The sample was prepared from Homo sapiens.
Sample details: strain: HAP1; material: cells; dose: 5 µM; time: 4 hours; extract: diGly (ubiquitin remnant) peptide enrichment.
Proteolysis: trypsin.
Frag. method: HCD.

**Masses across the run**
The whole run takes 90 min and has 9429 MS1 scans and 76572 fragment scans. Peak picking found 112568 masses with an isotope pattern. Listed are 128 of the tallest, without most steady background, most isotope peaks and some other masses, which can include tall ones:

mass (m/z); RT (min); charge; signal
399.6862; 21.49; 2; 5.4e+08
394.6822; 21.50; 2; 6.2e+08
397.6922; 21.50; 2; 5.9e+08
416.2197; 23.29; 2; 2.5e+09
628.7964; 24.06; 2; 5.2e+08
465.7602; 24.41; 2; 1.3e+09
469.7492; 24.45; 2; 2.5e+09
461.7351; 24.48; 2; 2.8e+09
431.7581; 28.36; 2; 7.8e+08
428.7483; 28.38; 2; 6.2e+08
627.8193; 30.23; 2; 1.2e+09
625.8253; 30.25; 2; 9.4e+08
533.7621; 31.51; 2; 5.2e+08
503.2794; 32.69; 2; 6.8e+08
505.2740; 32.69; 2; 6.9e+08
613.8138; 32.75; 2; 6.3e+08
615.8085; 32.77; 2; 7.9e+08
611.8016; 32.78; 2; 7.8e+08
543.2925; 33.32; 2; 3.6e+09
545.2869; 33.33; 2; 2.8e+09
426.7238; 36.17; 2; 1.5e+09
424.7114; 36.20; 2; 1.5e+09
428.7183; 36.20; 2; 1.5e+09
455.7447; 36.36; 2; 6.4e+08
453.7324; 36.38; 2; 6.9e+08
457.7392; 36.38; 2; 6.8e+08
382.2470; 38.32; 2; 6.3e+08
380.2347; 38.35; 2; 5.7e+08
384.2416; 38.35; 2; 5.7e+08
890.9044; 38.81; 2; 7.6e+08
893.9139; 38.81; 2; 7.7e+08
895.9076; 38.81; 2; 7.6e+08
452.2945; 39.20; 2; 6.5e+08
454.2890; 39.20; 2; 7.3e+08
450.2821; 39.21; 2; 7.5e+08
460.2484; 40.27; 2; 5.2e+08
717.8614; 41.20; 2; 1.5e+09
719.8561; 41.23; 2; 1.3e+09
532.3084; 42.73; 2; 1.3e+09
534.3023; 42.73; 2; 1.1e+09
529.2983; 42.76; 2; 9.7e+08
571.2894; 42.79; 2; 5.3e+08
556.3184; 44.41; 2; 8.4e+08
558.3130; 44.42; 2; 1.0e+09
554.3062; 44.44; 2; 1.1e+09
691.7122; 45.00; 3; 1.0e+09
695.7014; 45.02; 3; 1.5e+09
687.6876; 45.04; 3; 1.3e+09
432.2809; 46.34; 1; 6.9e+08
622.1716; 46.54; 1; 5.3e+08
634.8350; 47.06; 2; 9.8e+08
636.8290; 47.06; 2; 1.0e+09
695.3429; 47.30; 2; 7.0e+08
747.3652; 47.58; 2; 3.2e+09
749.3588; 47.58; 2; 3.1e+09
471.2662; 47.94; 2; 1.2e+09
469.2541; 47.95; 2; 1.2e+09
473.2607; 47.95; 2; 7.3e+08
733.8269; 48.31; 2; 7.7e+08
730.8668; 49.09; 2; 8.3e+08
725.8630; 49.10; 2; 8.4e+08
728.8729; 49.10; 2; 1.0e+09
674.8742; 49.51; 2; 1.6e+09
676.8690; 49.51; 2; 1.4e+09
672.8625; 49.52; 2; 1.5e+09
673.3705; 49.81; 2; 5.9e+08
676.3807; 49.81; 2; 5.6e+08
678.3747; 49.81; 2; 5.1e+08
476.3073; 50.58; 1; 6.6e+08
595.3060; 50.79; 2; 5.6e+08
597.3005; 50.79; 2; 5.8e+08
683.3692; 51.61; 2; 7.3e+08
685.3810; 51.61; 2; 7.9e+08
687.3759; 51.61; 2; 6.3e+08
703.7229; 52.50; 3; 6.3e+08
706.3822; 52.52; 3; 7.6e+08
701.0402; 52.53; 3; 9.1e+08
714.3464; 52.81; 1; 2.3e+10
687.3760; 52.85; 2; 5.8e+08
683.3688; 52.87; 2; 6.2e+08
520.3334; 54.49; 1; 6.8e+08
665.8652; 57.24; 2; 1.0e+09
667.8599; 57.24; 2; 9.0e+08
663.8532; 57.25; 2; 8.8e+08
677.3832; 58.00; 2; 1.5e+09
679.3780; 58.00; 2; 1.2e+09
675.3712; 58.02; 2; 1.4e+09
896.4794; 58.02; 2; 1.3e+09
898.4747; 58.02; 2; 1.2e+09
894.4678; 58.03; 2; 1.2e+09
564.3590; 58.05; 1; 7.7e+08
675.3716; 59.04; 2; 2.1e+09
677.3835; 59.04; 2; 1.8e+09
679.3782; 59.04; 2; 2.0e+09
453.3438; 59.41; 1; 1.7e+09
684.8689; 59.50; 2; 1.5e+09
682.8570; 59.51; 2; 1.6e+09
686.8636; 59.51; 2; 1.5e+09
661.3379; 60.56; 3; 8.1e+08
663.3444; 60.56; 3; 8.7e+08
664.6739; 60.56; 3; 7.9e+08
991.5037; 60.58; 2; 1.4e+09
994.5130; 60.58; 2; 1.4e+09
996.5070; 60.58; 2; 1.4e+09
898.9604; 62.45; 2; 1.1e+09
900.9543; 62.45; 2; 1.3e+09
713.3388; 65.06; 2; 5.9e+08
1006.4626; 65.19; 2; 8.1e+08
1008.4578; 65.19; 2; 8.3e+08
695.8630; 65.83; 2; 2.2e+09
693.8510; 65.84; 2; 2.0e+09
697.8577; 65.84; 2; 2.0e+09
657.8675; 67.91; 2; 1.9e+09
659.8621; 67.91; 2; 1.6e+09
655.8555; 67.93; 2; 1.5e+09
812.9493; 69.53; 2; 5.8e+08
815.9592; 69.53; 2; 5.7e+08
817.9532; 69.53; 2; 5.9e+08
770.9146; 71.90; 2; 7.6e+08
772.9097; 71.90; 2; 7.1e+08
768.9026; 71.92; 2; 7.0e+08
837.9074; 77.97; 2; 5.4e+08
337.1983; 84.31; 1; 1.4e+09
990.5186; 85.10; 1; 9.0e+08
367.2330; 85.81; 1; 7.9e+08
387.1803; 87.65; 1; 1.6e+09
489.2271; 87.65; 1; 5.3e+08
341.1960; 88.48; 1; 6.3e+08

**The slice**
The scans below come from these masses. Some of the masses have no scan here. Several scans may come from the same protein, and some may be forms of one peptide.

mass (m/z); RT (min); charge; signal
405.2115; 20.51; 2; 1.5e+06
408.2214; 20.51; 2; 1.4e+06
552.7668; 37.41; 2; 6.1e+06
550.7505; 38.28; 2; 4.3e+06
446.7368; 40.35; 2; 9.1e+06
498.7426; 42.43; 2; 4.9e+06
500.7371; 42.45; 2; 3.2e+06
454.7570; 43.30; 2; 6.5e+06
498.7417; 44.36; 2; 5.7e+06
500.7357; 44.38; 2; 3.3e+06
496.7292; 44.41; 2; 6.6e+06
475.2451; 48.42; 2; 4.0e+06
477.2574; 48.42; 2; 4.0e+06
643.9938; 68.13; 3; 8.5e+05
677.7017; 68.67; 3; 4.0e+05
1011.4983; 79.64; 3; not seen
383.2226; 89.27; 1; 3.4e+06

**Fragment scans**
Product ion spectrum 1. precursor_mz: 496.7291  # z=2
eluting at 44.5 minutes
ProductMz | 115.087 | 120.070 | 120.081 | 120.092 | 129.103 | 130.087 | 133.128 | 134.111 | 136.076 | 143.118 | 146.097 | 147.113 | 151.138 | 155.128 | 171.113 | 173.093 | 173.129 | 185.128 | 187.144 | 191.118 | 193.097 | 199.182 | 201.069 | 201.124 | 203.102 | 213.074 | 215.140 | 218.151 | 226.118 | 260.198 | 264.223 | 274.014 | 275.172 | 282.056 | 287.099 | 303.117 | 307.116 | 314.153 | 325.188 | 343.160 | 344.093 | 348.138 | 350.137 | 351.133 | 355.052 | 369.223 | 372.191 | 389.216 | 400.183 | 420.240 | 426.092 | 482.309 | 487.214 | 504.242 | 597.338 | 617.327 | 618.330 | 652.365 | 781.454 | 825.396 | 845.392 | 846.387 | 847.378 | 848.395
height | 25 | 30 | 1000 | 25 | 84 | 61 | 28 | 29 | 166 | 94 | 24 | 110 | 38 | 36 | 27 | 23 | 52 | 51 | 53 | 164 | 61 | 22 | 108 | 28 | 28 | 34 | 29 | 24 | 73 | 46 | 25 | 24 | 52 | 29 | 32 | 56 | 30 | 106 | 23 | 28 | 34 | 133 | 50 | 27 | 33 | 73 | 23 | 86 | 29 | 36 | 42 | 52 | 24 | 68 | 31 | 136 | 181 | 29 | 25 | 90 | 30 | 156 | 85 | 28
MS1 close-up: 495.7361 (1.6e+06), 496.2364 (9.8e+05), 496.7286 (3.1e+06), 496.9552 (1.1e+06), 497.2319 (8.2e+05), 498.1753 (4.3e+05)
Marked peaks: 147.11 y1 +K, 218.15 y2 +A, 275.17 y3 +G, 389.22 y4 +N, 504.24 y5 +D, 617.33 y6 +L, 845.39 y7 +C[+125.0477], 129.10 y1-H2O, 130.09 y1-NH3, 201.12 y2-NH3, 372.19 y4-NH3, 487.21 y5-NH3, 348.14 a2, 287.10 int DNG, 343.16 int LDN, 400.18 int LDNG, 120.08 Imm-F
Match: FC[+125.0477]LDNGAK 0.90
Protein: Phosphoglycerate kinase 1 (PGK1, P00558)

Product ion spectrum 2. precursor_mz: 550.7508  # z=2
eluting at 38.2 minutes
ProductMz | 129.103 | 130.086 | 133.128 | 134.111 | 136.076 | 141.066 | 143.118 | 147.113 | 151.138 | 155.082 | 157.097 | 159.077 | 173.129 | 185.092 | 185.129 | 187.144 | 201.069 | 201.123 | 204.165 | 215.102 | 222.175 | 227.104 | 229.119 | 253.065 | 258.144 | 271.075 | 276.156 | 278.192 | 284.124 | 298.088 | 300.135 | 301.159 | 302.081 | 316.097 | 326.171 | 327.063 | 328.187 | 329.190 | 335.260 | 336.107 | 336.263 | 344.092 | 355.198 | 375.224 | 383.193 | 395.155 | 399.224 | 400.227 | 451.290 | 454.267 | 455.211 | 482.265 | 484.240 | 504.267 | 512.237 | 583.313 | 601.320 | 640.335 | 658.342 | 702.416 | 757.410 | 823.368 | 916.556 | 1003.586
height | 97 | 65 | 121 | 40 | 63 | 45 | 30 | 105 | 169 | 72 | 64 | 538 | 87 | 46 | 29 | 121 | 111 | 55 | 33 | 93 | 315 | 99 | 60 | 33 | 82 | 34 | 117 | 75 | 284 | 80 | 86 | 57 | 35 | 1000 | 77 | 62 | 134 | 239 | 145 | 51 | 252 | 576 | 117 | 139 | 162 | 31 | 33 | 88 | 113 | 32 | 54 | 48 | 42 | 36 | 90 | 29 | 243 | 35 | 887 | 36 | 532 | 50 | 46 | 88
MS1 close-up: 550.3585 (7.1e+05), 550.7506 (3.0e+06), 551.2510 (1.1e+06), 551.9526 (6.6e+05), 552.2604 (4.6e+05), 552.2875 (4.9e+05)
Marked peaks: 147.11 y1 +K, 276.16 y2 +E, 375.22 y3 +V, 504.27 y4 +E, 601.32 y5 +P, 658.34 y6 +G, 757.41 y7 +V, 344.09 b2 +DC[+125.0477], 129.10 y1-H2O, 130.09 y1-NH3, 258.14 y2-H2O, 583.31 y5-H2O, 640.34 y6-H2O, 316.10 a2, 155.08 int GP, 157.10 int VG, 201.12 int EV-CO, 227.10 int PE, 229.12 int EV, 284.12 int GPE, 326.17 int PEV, 383.19 int VGPE, 455.21 int PEVE
Match: DC[+125.0477]VGPEVEK 0.90
Protein: Phosphoglycerate kinase 1 (PGK1, P00558)

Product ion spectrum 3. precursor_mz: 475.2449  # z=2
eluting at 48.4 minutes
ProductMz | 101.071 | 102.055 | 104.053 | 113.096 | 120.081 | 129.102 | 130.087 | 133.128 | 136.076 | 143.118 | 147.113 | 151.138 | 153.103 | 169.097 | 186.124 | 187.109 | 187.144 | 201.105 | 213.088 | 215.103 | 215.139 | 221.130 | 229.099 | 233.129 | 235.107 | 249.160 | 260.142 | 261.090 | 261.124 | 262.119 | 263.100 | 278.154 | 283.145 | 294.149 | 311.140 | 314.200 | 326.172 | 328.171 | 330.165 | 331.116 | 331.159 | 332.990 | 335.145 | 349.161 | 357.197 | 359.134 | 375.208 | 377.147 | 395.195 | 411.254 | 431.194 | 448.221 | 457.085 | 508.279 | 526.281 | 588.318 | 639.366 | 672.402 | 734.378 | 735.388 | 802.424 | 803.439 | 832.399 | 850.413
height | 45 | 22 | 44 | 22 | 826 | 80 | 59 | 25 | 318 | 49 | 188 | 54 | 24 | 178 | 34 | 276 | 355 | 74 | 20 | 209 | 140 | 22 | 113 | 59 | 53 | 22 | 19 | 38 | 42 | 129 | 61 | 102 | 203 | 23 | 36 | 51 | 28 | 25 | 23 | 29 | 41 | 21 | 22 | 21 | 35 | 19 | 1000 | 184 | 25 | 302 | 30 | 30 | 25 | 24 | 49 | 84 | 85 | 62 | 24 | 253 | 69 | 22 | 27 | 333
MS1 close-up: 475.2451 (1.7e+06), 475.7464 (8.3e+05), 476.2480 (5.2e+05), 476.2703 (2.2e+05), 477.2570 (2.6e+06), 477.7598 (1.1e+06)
Marked peaks: 147.11 y1 +K, 278.15 y2 +M, 375.21 y3 +P, 588.32 y5 +NV, 735.39 y6 +F, 850.41 y7 +D, 215.10 b2 +VD, 129.10 y1-H2O, 130.09 y1-NH3, 260.14 y2-H2O, 261.12 y2-NH3, 357.20 y3-H2O, 832.40 y7-H2O, 187.11 a2, 201.11 int PM-CO, 229.10 int PM, 262.12 int FN, 328.17 int VPM, 377.15 int DFN, 104.05 Imm-M, 120.08 Imm-F
Match: VDFNVPMK 0.99
Protein: Phosphoglycerate kinase 1 (PGK1, P00558) (or a close relative)

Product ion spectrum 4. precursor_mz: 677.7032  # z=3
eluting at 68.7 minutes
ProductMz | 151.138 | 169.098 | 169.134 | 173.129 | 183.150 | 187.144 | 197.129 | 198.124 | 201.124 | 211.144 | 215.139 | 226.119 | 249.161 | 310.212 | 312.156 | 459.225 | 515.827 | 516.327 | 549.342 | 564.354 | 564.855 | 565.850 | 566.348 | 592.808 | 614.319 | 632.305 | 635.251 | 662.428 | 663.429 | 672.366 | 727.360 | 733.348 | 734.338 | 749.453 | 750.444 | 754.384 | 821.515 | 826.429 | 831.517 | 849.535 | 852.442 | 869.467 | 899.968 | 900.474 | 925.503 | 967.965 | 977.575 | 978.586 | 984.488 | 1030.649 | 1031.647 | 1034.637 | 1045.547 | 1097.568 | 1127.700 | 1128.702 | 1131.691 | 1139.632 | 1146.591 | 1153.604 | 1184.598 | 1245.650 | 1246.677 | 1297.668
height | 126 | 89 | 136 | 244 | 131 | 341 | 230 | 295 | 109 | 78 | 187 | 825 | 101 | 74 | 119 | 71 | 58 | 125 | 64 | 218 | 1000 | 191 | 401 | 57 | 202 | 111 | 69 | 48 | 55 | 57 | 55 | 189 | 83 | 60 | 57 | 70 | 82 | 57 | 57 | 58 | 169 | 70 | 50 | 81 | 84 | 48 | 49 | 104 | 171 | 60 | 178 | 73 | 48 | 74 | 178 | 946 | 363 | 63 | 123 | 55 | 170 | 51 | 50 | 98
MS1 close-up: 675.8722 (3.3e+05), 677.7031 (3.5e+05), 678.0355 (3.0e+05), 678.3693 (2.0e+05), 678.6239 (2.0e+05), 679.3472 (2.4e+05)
Marked peaks: 151.14 y1 +K(+4), 727.36 y6, 1045.55 y9 +ADK(+4), 1146.59 y10 +T, 1245.65 y11 +V, 754.38 y13^2 +DF, 852.44 y15^2 +PV, 215.14 b2 +IT, 614.32 y11-H2O^2, 899.97 y16-H2O^2, 900.47 y16-NH3^2, 197.13 b2-H2O, 310.21 b3-H2O, 187.14 a2
Match: ITLPVDFVTADK(+4)FDENAK(+4) 0.90
Protein: Phosphoglycerate kinase 1 (PGK1, P00558)

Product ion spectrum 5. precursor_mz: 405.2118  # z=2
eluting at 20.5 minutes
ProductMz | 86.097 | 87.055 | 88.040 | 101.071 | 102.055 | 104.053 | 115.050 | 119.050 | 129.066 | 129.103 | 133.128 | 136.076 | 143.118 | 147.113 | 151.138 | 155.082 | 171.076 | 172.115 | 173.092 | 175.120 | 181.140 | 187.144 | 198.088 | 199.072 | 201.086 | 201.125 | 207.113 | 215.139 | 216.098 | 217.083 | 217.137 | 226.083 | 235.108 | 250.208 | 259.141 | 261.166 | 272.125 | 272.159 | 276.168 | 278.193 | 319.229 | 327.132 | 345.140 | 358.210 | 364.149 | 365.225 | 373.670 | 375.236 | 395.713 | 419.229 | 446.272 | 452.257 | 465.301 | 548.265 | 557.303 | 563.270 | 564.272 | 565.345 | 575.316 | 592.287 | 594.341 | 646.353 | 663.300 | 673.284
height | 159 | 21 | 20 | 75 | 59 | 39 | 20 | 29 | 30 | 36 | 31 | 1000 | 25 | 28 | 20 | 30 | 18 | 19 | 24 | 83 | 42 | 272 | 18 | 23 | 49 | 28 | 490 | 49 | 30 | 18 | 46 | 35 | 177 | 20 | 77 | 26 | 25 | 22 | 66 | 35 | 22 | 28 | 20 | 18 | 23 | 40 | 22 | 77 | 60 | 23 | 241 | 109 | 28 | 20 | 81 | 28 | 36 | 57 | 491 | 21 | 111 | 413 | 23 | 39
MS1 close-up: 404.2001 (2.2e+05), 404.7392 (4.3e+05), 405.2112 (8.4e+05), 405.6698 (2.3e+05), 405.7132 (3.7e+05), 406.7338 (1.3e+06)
Marked peaks: 175.12 y1 +R, 276.17 y2 +T, 375.24 y3 +V, 446.27 y4 +A, 575.32 y5 +E, 646.35 y6 +A, 235.11 b2 +YA, 364.15 b3 +E, 259.14 y2-NH3, 358.21 y3-NH3, 557.30 y5-H2O, 207.11 a2, 173.09 int AE-CO, 201.09 int AE, 201.13 int VT, 272.13 int AEA, 272.16 int AVT, 102.06 Imm-E, 136.08 Imm-Y
Match: YAEAVTR 0.99
Protein: Phosphoglycerate kinase 1 (PGK1, P00558)

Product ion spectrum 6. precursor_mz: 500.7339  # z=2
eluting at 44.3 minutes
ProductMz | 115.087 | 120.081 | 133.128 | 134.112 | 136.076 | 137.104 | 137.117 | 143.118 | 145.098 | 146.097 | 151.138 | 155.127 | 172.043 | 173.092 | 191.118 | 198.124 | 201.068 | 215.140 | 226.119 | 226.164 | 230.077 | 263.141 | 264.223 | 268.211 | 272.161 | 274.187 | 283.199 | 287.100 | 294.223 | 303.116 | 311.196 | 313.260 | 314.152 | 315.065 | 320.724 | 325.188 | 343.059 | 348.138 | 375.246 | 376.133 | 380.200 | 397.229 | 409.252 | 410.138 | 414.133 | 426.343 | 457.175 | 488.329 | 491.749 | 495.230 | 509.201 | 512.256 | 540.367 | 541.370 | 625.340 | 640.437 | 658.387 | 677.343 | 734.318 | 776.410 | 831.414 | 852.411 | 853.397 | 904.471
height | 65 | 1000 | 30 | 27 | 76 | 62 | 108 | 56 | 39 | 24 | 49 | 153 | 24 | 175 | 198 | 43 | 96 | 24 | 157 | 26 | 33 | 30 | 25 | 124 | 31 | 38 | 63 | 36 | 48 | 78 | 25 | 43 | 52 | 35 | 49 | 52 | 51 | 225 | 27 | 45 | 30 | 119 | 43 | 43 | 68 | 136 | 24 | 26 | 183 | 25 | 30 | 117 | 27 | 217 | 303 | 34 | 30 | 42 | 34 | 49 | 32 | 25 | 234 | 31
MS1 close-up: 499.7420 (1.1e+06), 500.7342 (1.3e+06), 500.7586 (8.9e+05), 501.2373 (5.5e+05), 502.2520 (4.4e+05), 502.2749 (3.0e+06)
Relative to scan 1, this peptide measures about 8.01 Da heavier. Shifted by that mass: scan 1's y1 to 155.13, y2 to 226.16, y4 to 397.23, y5 to 512.26, y6 to 625.34.
Marked peaks: 155.13 y1 +K[+8.0142], 226.16 y2 +A, 397.23 y4 +NG, 512.26 y5 +D, 625.34 y6 +L, 853.40 y7 +C[+125.0477], 376.13 b2 +FC[+125.0477], 137.12 y1-H2O, 380.20 y4-NH3, 495.23 y5-NH3, 348.14 a2, 230.08 int DN, 287.10 int DNG, 457.18 int C[+125.0477]LD, 120.08 Imm-F
Match: FC[+125.0477]LDNGAK[+8.0142] 0.85; another sequence or form 0.15
Protein: Phosphoglycerate kinase 1 (PGK1, P00558)

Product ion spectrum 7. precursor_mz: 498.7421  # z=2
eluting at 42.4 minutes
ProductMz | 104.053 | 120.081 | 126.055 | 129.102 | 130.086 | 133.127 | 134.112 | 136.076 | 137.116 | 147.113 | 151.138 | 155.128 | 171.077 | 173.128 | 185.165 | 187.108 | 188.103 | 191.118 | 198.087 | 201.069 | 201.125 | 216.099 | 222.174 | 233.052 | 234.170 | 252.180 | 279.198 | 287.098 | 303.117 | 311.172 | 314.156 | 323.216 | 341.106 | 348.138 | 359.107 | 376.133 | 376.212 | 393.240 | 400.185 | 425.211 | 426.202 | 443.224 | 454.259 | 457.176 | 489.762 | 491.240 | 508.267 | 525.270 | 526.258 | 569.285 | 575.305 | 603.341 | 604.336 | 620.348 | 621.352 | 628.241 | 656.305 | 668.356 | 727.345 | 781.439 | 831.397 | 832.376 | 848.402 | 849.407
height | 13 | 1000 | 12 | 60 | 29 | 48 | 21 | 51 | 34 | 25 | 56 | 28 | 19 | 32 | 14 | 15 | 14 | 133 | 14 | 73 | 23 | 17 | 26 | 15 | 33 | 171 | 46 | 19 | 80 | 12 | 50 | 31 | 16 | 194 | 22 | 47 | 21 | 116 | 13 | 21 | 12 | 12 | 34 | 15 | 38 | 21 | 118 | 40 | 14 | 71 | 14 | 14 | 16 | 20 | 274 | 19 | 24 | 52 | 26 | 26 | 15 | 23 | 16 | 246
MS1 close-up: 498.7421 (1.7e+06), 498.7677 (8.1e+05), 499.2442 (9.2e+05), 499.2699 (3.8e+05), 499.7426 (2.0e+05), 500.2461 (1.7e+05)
Against scan 1, this peptide measures about 4.03 Da heavier. Moved by the same mass: that scan's y1 to 151.14, y2 to 222.17, y3 to 279.20, y4 to 393.24, y5 to 508.27.
Marked peaks: 151.14 y1 +K[+4.0251], 222.17 y2 +A, 279.20 y3 +G, 393.24 y4 +N, 508.27 y5 +D, 621.35 y6 +L, 849.41 y7 +C[+125.0477], 425.21 y7^2, 376.13 b2 +FC[+125.0477], 133.13 y1-H2O, 134.11 y1-NH3, 376.21 y4-NH3, 491.24 y5-NH3, 603.34 y6-H2O, 831.40 y7-H2O, 832.38 y7-NH3, 348.14 a2, 287.10 int DNG, 400.19 int LDNG, 457.18 int C[+125.0477]LD, 120.08 Imm-F
Match: FC[+125.0477]LDNGAK[+4.0251] 0.90
Protein: Phosphoglycerate kinase 1 (PGK1, P00558)

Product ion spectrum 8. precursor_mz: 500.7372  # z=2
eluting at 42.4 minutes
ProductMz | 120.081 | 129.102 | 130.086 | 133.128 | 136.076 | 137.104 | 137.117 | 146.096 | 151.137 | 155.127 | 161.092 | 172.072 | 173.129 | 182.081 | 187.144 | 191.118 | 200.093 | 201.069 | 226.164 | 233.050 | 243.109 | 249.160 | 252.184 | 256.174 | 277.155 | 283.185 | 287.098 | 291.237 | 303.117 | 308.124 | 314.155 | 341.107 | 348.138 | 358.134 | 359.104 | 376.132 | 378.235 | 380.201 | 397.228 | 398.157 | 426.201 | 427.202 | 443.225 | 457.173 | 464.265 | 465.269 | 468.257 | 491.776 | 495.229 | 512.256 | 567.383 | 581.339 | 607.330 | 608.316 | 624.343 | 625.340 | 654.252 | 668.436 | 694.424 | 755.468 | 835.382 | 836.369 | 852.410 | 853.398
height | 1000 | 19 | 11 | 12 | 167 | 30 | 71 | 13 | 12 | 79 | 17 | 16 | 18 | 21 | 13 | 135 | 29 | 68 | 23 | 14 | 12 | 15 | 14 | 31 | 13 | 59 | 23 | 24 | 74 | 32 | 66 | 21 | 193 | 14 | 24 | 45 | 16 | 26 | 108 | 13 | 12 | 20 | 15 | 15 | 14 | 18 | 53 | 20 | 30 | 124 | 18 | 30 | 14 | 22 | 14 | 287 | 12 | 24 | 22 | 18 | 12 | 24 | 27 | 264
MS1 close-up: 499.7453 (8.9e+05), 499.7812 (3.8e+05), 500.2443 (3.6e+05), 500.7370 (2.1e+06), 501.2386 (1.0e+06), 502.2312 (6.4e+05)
The same precursor as scan 6, but 2 min earlier. The peaks in common include that scan's b2, y1, y2, y4, y5, y6 and y7.
Marked peaks: 155.13 y1 +K[+8.0142], 226.16 y2 +A, 283.19 y3 +G, 397.23 y4 +N, 512.26 y5 +D, 625.34 y6 +L, 853.40 y7 +C[+125.0477], 427.20 y7^2, 376.13 b2 +FC[+125.0477], 137.12 y1-H2O, 380.20 y4-NH3, 495.23 y5-NH3, 607.33 y6-H2O, 608.32 y6-NH3, 835.38 y7-H2O, 836.37 y7-NH3, 348.14 a2, 172.07 int NG, 243.11 int NGA, 287.10 int DNG, 358.13 int DNGA, 457.17 int C[+125.0477]LD, 120.08 Imm-F
Match: FC[+125.0477]LDNGAK[+8.0142] 0.90
Protein: Phosphoglycerate kinase 1 (PGK1, P00558)

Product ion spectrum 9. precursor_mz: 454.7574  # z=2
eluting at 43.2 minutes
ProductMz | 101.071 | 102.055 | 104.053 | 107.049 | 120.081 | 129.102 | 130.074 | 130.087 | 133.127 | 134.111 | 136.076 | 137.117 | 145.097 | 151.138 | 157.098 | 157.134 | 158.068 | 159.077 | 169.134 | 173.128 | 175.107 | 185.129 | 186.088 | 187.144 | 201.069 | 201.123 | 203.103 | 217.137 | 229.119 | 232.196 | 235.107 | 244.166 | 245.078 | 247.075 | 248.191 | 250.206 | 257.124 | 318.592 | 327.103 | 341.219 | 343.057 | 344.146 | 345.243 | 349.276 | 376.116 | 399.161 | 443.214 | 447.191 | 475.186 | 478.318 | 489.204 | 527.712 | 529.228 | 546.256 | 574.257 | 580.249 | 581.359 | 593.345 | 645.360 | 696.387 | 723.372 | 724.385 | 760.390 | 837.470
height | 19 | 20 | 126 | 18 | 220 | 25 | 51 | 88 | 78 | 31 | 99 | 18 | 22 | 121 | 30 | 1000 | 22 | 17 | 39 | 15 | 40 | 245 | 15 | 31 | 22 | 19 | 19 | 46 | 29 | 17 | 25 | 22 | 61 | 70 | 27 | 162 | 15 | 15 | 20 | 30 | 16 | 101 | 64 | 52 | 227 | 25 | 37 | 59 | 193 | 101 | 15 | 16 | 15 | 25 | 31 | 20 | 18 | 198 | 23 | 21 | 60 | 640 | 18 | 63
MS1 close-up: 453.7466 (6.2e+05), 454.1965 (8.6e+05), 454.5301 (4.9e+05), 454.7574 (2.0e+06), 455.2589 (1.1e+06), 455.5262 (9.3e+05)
Marked peaks: 151.14 y1 +K(+4), 250.21 y2 +V, 349.28 y3 +V, 478.32 y4 +E, 593.35 y5 +D, 724.39 y6 +M, 837.47 y7 +L, 185.13 b2 +AL, 133.13 y1-H2O, 134.11 y1-NH3, 232.20 y2-H2O, 157.13 a2, 201.12 int EV-CO, 229.12 int EV, 245.08 int DE, 247.08 int MD, 344.15 int DEV, 376.12 int MDE, 443.21 int DEVV, 475.19 int MDEV, 489.20 int LMDE, 102.06 Imm-E, 104.05 Imm-M
Match: ALMDEVVK(+4) 0.99
Protein: Phosphoglycerate kinase 1 (PGK1, P00558)

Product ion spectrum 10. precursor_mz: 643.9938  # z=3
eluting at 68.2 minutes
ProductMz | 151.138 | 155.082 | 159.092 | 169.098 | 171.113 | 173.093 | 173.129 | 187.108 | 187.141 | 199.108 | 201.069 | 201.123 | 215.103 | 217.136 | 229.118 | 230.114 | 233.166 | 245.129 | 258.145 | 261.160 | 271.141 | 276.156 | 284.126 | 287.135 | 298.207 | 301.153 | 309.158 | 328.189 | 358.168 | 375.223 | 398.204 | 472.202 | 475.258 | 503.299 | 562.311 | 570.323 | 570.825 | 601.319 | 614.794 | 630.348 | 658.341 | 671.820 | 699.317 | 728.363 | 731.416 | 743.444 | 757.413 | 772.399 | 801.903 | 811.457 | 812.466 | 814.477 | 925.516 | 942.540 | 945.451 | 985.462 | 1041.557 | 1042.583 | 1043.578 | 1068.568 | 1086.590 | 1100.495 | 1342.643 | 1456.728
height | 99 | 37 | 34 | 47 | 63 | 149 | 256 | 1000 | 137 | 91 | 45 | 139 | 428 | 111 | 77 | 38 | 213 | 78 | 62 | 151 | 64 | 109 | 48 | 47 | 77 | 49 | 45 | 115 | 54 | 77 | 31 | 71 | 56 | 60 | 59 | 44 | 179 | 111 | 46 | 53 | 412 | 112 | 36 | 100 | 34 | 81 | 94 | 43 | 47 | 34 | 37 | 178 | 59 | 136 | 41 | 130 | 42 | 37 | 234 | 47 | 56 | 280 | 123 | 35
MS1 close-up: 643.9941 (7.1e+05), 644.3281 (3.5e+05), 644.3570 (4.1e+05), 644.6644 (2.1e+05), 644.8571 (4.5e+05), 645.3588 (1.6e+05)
Against scan 2, the neutral mass is about 829.47 Da heavier. Recurring here: that scan's y2, y3, y5, y6 and y7.
Marked peaks: 276.16 y2 +EK, 375.22 y3 +V, 601.32 y5 +PE, 658.34 y6 +G, 757.41 y7 +V, 985.46 y8 +C[+125.0477], 1100.50 y9 +D, 1342.64 y10 +K[+114.0429], 671.82 y10^2, 728.36 y11^2 +L, 801.90 y12^2 +F, 215.10 b2 +DV, 328.19 b3 +L, 475.26 b4 +F, 258.15 y2-H2O, 570.32 b5-H2O, 812.47 b6-H2O, 187.11 a2, 155.08 int GP, 201.12 int EV-CO, 229.12 int EV, 233.17 int LF-CO, 261.16 int LF, 284.13 int GPE, 503.30 int FLK[+114.0429], 699.32 int LK[+114.0429]DC[+125.0477]
Match: DVLFLK[+114.0429]DC[+125.0477]VGPEVEK 0.90
Protein: Phosphoglycerate kinase 1 (PGK1, P00558)

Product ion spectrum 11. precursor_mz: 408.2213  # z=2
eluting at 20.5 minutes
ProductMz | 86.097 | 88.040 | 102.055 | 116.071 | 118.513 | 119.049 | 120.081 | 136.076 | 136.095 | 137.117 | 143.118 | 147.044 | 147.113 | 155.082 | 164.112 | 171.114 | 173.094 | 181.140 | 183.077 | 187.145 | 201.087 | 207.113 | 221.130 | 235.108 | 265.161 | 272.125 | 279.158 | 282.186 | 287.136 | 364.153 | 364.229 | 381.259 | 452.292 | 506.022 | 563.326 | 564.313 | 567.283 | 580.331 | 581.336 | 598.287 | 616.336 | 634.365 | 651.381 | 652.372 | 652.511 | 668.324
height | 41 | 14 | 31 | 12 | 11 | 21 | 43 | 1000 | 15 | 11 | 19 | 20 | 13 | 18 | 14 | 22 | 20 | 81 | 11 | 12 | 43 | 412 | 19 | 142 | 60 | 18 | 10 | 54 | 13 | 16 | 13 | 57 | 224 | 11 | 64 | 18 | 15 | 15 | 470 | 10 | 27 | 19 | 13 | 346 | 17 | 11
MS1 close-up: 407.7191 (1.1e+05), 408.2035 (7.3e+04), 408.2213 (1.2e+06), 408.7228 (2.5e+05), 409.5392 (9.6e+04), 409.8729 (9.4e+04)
Against scan 5, this peptide measures about 6.02 Da heavier. The peaks in common include scan 5's b2 and b3. Shifted by that mass: that scan's y1 to 181.14, y2 to 282.19, y3 to 381.26, y4 to 452.29, y5 to 581.34.
Marked peaks: 181.14 y1 +R(+6), 282.19 y2 +T, 381.26 y3 +V, 452.29 y4 +A, 581.34 y5 +E, 652.37 y6 +A, 235.11 b2 +YA, 364.15 b3 +E, 164.11 y1-NH3, 265.16 y2-NH3, 364.23 y3-NH3, 563.33 y5-H2O, 564.31 y5-NH3, 634.37 y6-H2O, 207.11 a2, 143.12 int AV-CO, 171.11 int AV, 173.09 int AE-CO, 183.08 int AE-H2O, 201.09 int AE, 272.13 int AEA, 102.06 Imm-E, 136.08 Imm-Y
Match: YAEAVTR(+6) 0.99
Protein: Phosphoglycerate kinase 1 (PGK1, P00558)

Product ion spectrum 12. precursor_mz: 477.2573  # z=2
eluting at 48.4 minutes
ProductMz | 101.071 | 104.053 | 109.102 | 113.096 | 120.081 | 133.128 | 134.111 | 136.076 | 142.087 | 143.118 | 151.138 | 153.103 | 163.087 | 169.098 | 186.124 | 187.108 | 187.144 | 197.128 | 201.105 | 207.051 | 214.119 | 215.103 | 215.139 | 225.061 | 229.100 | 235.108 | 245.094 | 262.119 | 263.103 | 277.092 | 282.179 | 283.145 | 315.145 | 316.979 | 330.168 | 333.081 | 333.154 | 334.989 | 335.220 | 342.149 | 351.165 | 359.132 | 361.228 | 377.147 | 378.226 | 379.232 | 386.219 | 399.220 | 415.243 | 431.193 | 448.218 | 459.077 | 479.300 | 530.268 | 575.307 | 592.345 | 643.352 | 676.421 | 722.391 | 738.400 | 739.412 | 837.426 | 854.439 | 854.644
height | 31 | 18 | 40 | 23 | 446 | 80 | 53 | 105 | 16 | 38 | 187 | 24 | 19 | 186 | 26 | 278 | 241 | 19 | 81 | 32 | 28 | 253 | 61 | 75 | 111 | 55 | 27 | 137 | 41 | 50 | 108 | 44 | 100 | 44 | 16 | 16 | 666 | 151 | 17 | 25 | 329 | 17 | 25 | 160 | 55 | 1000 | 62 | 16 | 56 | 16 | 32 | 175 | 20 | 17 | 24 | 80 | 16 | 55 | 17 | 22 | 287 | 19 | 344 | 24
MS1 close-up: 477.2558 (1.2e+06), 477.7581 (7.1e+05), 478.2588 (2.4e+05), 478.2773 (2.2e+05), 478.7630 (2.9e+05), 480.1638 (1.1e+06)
Against scan 3, the neutral mass is about 4.02 Da heavier. Recurring here: scan 3's b2. Moved by the same mass: scan 3's y1 to 151.14, y2 to 282.18, y3 to 379.23, y5 to 592.35, y6 to 739.41.
Marked peaks: 151.14 y1 +K(+4), 282.18 y2 +M, 379.23 y3 +P, 592.35 y5 +NV, 739.41 y6 +F, 854.44 y7 +D, 215.10 b2 +VD, 133.13 y1-H2O, 134.11 y1-NH3, 722.39 y6-NH3, 187.11 a2, 186.12 int NV-CO, 197.13 int VP, 201.11 int PM-CO, 214.12 int NV, 229.10 int PM, 235.11 int DF-CO, 262.12 int FN, 263.10 int DF, 377.15 int DFN, 104.05 Imm-M, 120.08 Imm-F
Match: VDFNVPMK(+4) 0.99
Protein: Phosphoglycerate kinase 1 (PGK1, P00558) (or a close relative)

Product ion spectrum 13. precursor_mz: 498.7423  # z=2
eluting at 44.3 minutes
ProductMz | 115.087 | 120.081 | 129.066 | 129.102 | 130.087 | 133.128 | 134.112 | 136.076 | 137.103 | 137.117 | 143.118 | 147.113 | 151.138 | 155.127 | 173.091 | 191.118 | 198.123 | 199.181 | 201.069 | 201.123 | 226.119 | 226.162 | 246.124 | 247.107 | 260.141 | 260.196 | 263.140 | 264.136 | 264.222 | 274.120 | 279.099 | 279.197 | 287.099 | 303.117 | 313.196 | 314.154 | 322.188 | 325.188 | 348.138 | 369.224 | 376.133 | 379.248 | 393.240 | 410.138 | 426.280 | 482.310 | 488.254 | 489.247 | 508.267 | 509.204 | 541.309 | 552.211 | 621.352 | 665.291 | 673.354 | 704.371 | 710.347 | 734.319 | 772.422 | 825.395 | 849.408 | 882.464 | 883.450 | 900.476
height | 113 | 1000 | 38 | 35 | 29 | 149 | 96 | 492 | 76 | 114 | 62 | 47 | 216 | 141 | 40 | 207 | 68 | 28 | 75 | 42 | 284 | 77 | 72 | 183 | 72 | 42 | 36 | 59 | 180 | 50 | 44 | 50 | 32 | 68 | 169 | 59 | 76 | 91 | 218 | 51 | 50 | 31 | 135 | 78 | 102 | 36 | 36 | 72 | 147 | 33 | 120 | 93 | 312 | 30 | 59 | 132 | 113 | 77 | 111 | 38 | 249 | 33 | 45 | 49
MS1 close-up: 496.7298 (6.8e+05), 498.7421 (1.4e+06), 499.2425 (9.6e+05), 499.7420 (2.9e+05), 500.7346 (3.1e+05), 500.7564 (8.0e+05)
The same precursor as scan 7, but 2 min later. Recurring here: that scan's b2, y1, y3, y4, y5, y6 and y7.
Marked peaks: 151.14 y1 +K[+4.0251], 279.20 y3 +GA, 393.24 y4 +N, 508.27 y5 +D, 621.35 y6 +L, 849.41 y7 +C[+125.0477], 376.13 b2 +FC[+125.0477], 133.13 y1-H2O, 134.11 y1-NH3, 246.12 y5-NH3^2, 348.14 a2, 287.10 int DNG, 120.08 Imm-F
Match: FC[+125.0477]LDNGAK[+4.0251] 0.90
Protein: Phosphoglycerate kinase 1 (PGK1, P00558)

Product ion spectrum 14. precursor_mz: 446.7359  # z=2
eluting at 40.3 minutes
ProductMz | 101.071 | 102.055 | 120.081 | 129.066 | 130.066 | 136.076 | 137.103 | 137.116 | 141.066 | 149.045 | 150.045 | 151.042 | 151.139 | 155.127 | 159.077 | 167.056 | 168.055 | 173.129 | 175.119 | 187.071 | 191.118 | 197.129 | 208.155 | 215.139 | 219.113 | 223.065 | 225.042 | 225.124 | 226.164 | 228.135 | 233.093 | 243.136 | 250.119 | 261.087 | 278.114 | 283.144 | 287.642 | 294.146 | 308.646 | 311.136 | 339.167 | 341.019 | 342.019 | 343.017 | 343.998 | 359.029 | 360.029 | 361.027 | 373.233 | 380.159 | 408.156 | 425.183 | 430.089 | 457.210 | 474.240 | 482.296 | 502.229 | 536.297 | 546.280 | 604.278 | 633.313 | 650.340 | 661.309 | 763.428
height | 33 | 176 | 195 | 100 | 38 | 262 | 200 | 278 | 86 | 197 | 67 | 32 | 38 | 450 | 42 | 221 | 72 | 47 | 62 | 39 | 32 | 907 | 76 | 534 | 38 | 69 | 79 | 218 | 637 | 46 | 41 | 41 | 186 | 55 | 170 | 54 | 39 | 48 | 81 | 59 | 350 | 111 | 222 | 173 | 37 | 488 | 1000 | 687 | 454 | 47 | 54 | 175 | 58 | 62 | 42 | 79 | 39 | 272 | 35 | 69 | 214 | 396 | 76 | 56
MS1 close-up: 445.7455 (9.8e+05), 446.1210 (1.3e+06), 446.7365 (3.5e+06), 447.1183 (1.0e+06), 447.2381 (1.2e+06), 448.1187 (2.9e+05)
Marked peaks: 155.13 y1 +K(+8), 226.16 y2 +A, 373.23 y3 +F, 536.30 y4 +Y, 650.34 y5 +N, 763.43 y6 +L, 243.14 b2 +EL, 137.12 y1-H2O, 208.16 y2-H2O, 633.31 y5-NH3, 225.12 b2-H2O, 339.17 b3-H2O, 502.23 b4-H2O, 102.06 a1, 215.14 a2, 425.18 int NYF, 120.08 Imm-F, 136.08 Imm-Y
Match: ELNYFAK(+8) 0.99
Protein: Phosphoglycerate kinase 1 (PGK1, P00558)

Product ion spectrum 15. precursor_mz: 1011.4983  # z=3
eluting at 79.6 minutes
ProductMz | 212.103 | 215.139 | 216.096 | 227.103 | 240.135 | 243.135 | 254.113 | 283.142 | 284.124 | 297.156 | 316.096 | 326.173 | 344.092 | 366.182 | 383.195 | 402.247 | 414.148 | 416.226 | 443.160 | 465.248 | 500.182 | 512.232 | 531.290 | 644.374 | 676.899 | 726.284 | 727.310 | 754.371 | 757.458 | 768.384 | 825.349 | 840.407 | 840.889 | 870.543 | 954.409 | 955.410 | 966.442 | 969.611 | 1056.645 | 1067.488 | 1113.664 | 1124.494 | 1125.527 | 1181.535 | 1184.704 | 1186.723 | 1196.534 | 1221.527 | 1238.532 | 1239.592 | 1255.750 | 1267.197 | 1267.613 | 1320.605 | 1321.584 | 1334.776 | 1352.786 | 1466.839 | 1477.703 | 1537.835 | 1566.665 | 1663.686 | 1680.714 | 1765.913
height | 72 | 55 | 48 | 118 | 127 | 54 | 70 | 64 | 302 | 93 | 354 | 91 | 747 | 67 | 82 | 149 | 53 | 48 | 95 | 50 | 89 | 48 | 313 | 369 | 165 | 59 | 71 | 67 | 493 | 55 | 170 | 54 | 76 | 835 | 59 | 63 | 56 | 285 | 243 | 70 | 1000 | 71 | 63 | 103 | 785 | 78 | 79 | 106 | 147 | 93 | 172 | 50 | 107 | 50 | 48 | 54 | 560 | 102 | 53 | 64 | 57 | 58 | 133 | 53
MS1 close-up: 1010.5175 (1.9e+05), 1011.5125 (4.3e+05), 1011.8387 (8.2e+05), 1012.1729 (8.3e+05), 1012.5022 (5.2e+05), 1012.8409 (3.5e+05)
Marked peaks: 402.25 y3 +NLR, 531.29 y4 +E, 644.37 y5 +L, 757.46 y6 +L, 870.54 y7 +I, 969.61 y8 +V, 1056.65 y9 +S, 1113.66 y10 +G, 1184.70 y11 +A, 1255.75 y12 +A, 1352.79 y13 +P, 676.90 y13^2, 1466.84 y14 +N, 344.09 b2 +DC[+125.0477], 443.16 b3 +V, 500.18 b4 +G, 726.28 b6 +PE, 825.35 b7 +V, 1196.53 b9 +EK[+114.0429], 1566.67 b12 +AC[+125.0477]A, 1680.71 b13 +N, 1334.78 y13-H2O, 1663.69 b13-NH3, 316.10 a2, 212.10 int NP, 215.14 int LE-CO, 227.10 int PE, 240.14 int PAA, 243.14 int LE, 283.14 int ANP, 284.12 int GPE, 297.16 int PAAG, 326.17 int PEV, 383.20 int VGPE, 414.15 int C[+125.0477]AN
Match: DC[+125.0477]VGPEVEK[+114.0429]AC[+125.0477]ANPAAGSVILLENLR 0.90
Protein: Phosphoglycerate kinase 1 (PGK1, P00558)

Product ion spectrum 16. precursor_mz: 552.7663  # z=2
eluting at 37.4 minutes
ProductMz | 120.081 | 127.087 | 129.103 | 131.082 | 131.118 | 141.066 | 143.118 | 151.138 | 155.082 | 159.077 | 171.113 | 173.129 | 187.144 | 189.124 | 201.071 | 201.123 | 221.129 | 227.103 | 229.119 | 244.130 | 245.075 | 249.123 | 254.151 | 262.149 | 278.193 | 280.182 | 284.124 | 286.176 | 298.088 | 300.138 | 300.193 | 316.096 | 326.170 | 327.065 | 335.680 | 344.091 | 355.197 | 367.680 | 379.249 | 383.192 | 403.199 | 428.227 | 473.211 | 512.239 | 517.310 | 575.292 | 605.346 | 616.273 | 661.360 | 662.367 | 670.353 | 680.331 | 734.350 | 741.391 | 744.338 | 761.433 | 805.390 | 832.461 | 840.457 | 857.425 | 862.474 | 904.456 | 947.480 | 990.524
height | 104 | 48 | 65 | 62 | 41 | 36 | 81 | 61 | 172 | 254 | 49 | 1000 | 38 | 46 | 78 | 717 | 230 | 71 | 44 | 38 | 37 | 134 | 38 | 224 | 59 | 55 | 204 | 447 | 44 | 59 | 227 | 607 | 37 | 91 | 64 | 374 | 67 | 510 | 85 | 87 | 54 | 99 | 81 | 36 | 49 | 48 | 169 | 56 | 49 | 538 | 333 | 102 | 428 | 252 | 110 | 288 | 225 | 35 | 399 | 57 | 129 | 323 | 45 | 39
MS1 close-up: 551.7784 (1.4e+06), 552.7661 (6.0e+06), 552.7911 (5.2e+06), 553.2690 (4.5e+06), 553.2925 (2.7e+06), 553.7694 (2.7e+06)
Relative to scan 2, this peptide measures about 4.03 Da heavier. The peaks in common include scan 2's b2. Moved by the same mass: scan 2's y1 to 151.14, y2 to 280.18, y3 to 379.25, y5 to 605.35, y6 to 662.37.
Marked peaks: 151.14 y1 +K[+4.0251], 280.18 y2 +E, 379.25 y3 +V, 605.35 y5 +PE, 662.37 y6 +G, 761.43 y7 +V, 344.09 b2 +DC[+125.0477], 316.10 a2, 254.15 int VGP, 284.12 int GPE, 326.17 int PEV, 383.19 int VGPE
Match: DC[+125.0477]VGPEVEK[+4.0251] 0.75; another sequence or form 0.25
Protein: Phosphoglycerate kinase 1 (PGK1, P00558), if the peptide is right

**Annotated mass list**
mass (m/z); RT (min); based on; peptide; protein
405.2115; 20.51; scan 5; YAEAVTR; PGK1
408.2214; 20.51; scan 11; YAEAVTR(+6); PGK1
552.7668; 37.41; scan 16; DC[+125.0477]VGPEVEK[+4.0251] (uncertain); PGK1, if the peptide is right
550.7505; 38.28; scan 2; DC[+125.0477]VGPEVEK; PGK1
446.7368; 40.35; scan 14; ELNYFAK(+8); PGK1
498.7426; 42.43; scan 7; FC[+125.0477]LDNGAK[+4.0251]; PGK1
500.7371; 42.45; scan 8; FC[+125.0477]LDNGAK[+8.0142]; PGK1
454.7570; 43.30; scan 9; ALMDEVVK(+4); PGK1
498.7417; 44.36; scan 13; FC[+125.0477]LDNGAK[+4.0251]; PGK1
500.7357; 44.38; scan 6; FC[+125.0477]LDNGAK[+8.0142]; PGK1
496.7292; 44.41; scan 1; FC[+125.0477]LDNGAK; PGK1
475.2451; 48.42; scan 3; VDFNVPMK; PGK1 (or a close relative)
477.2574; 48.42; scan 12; VDFNVPMK(+4); PGK1 (or a close relative)
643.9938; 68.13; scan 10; DVLFLK[+114.0429]DC[+125.0477]VGPEVEK; PGK1
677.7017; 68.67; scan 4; ITLPVDFVTADK(+4)FDENAK(+4); PGK1
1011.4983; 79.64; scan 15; DC[+125.0477]VGPEVEK[+114.0429]AC[+125.0477]ANPAAGSVILLENLR; PGK1
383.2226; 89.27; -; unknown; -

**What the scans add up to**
- Scans 1, 2, 3, 4, 5, 6, 7, 8, 9, 10, 11, 12, 13, 14 and 15: 9 peptides of Phosphoglycerate kinase 1 (PGK1, P00558). These scans cover residues 23-30, 49-56, 92-123, 193-199, 280-297, 324-330 and 354-361 of its 417 residues. 1 of the peptides could also come from a close relative. Scan 16 may belong here too.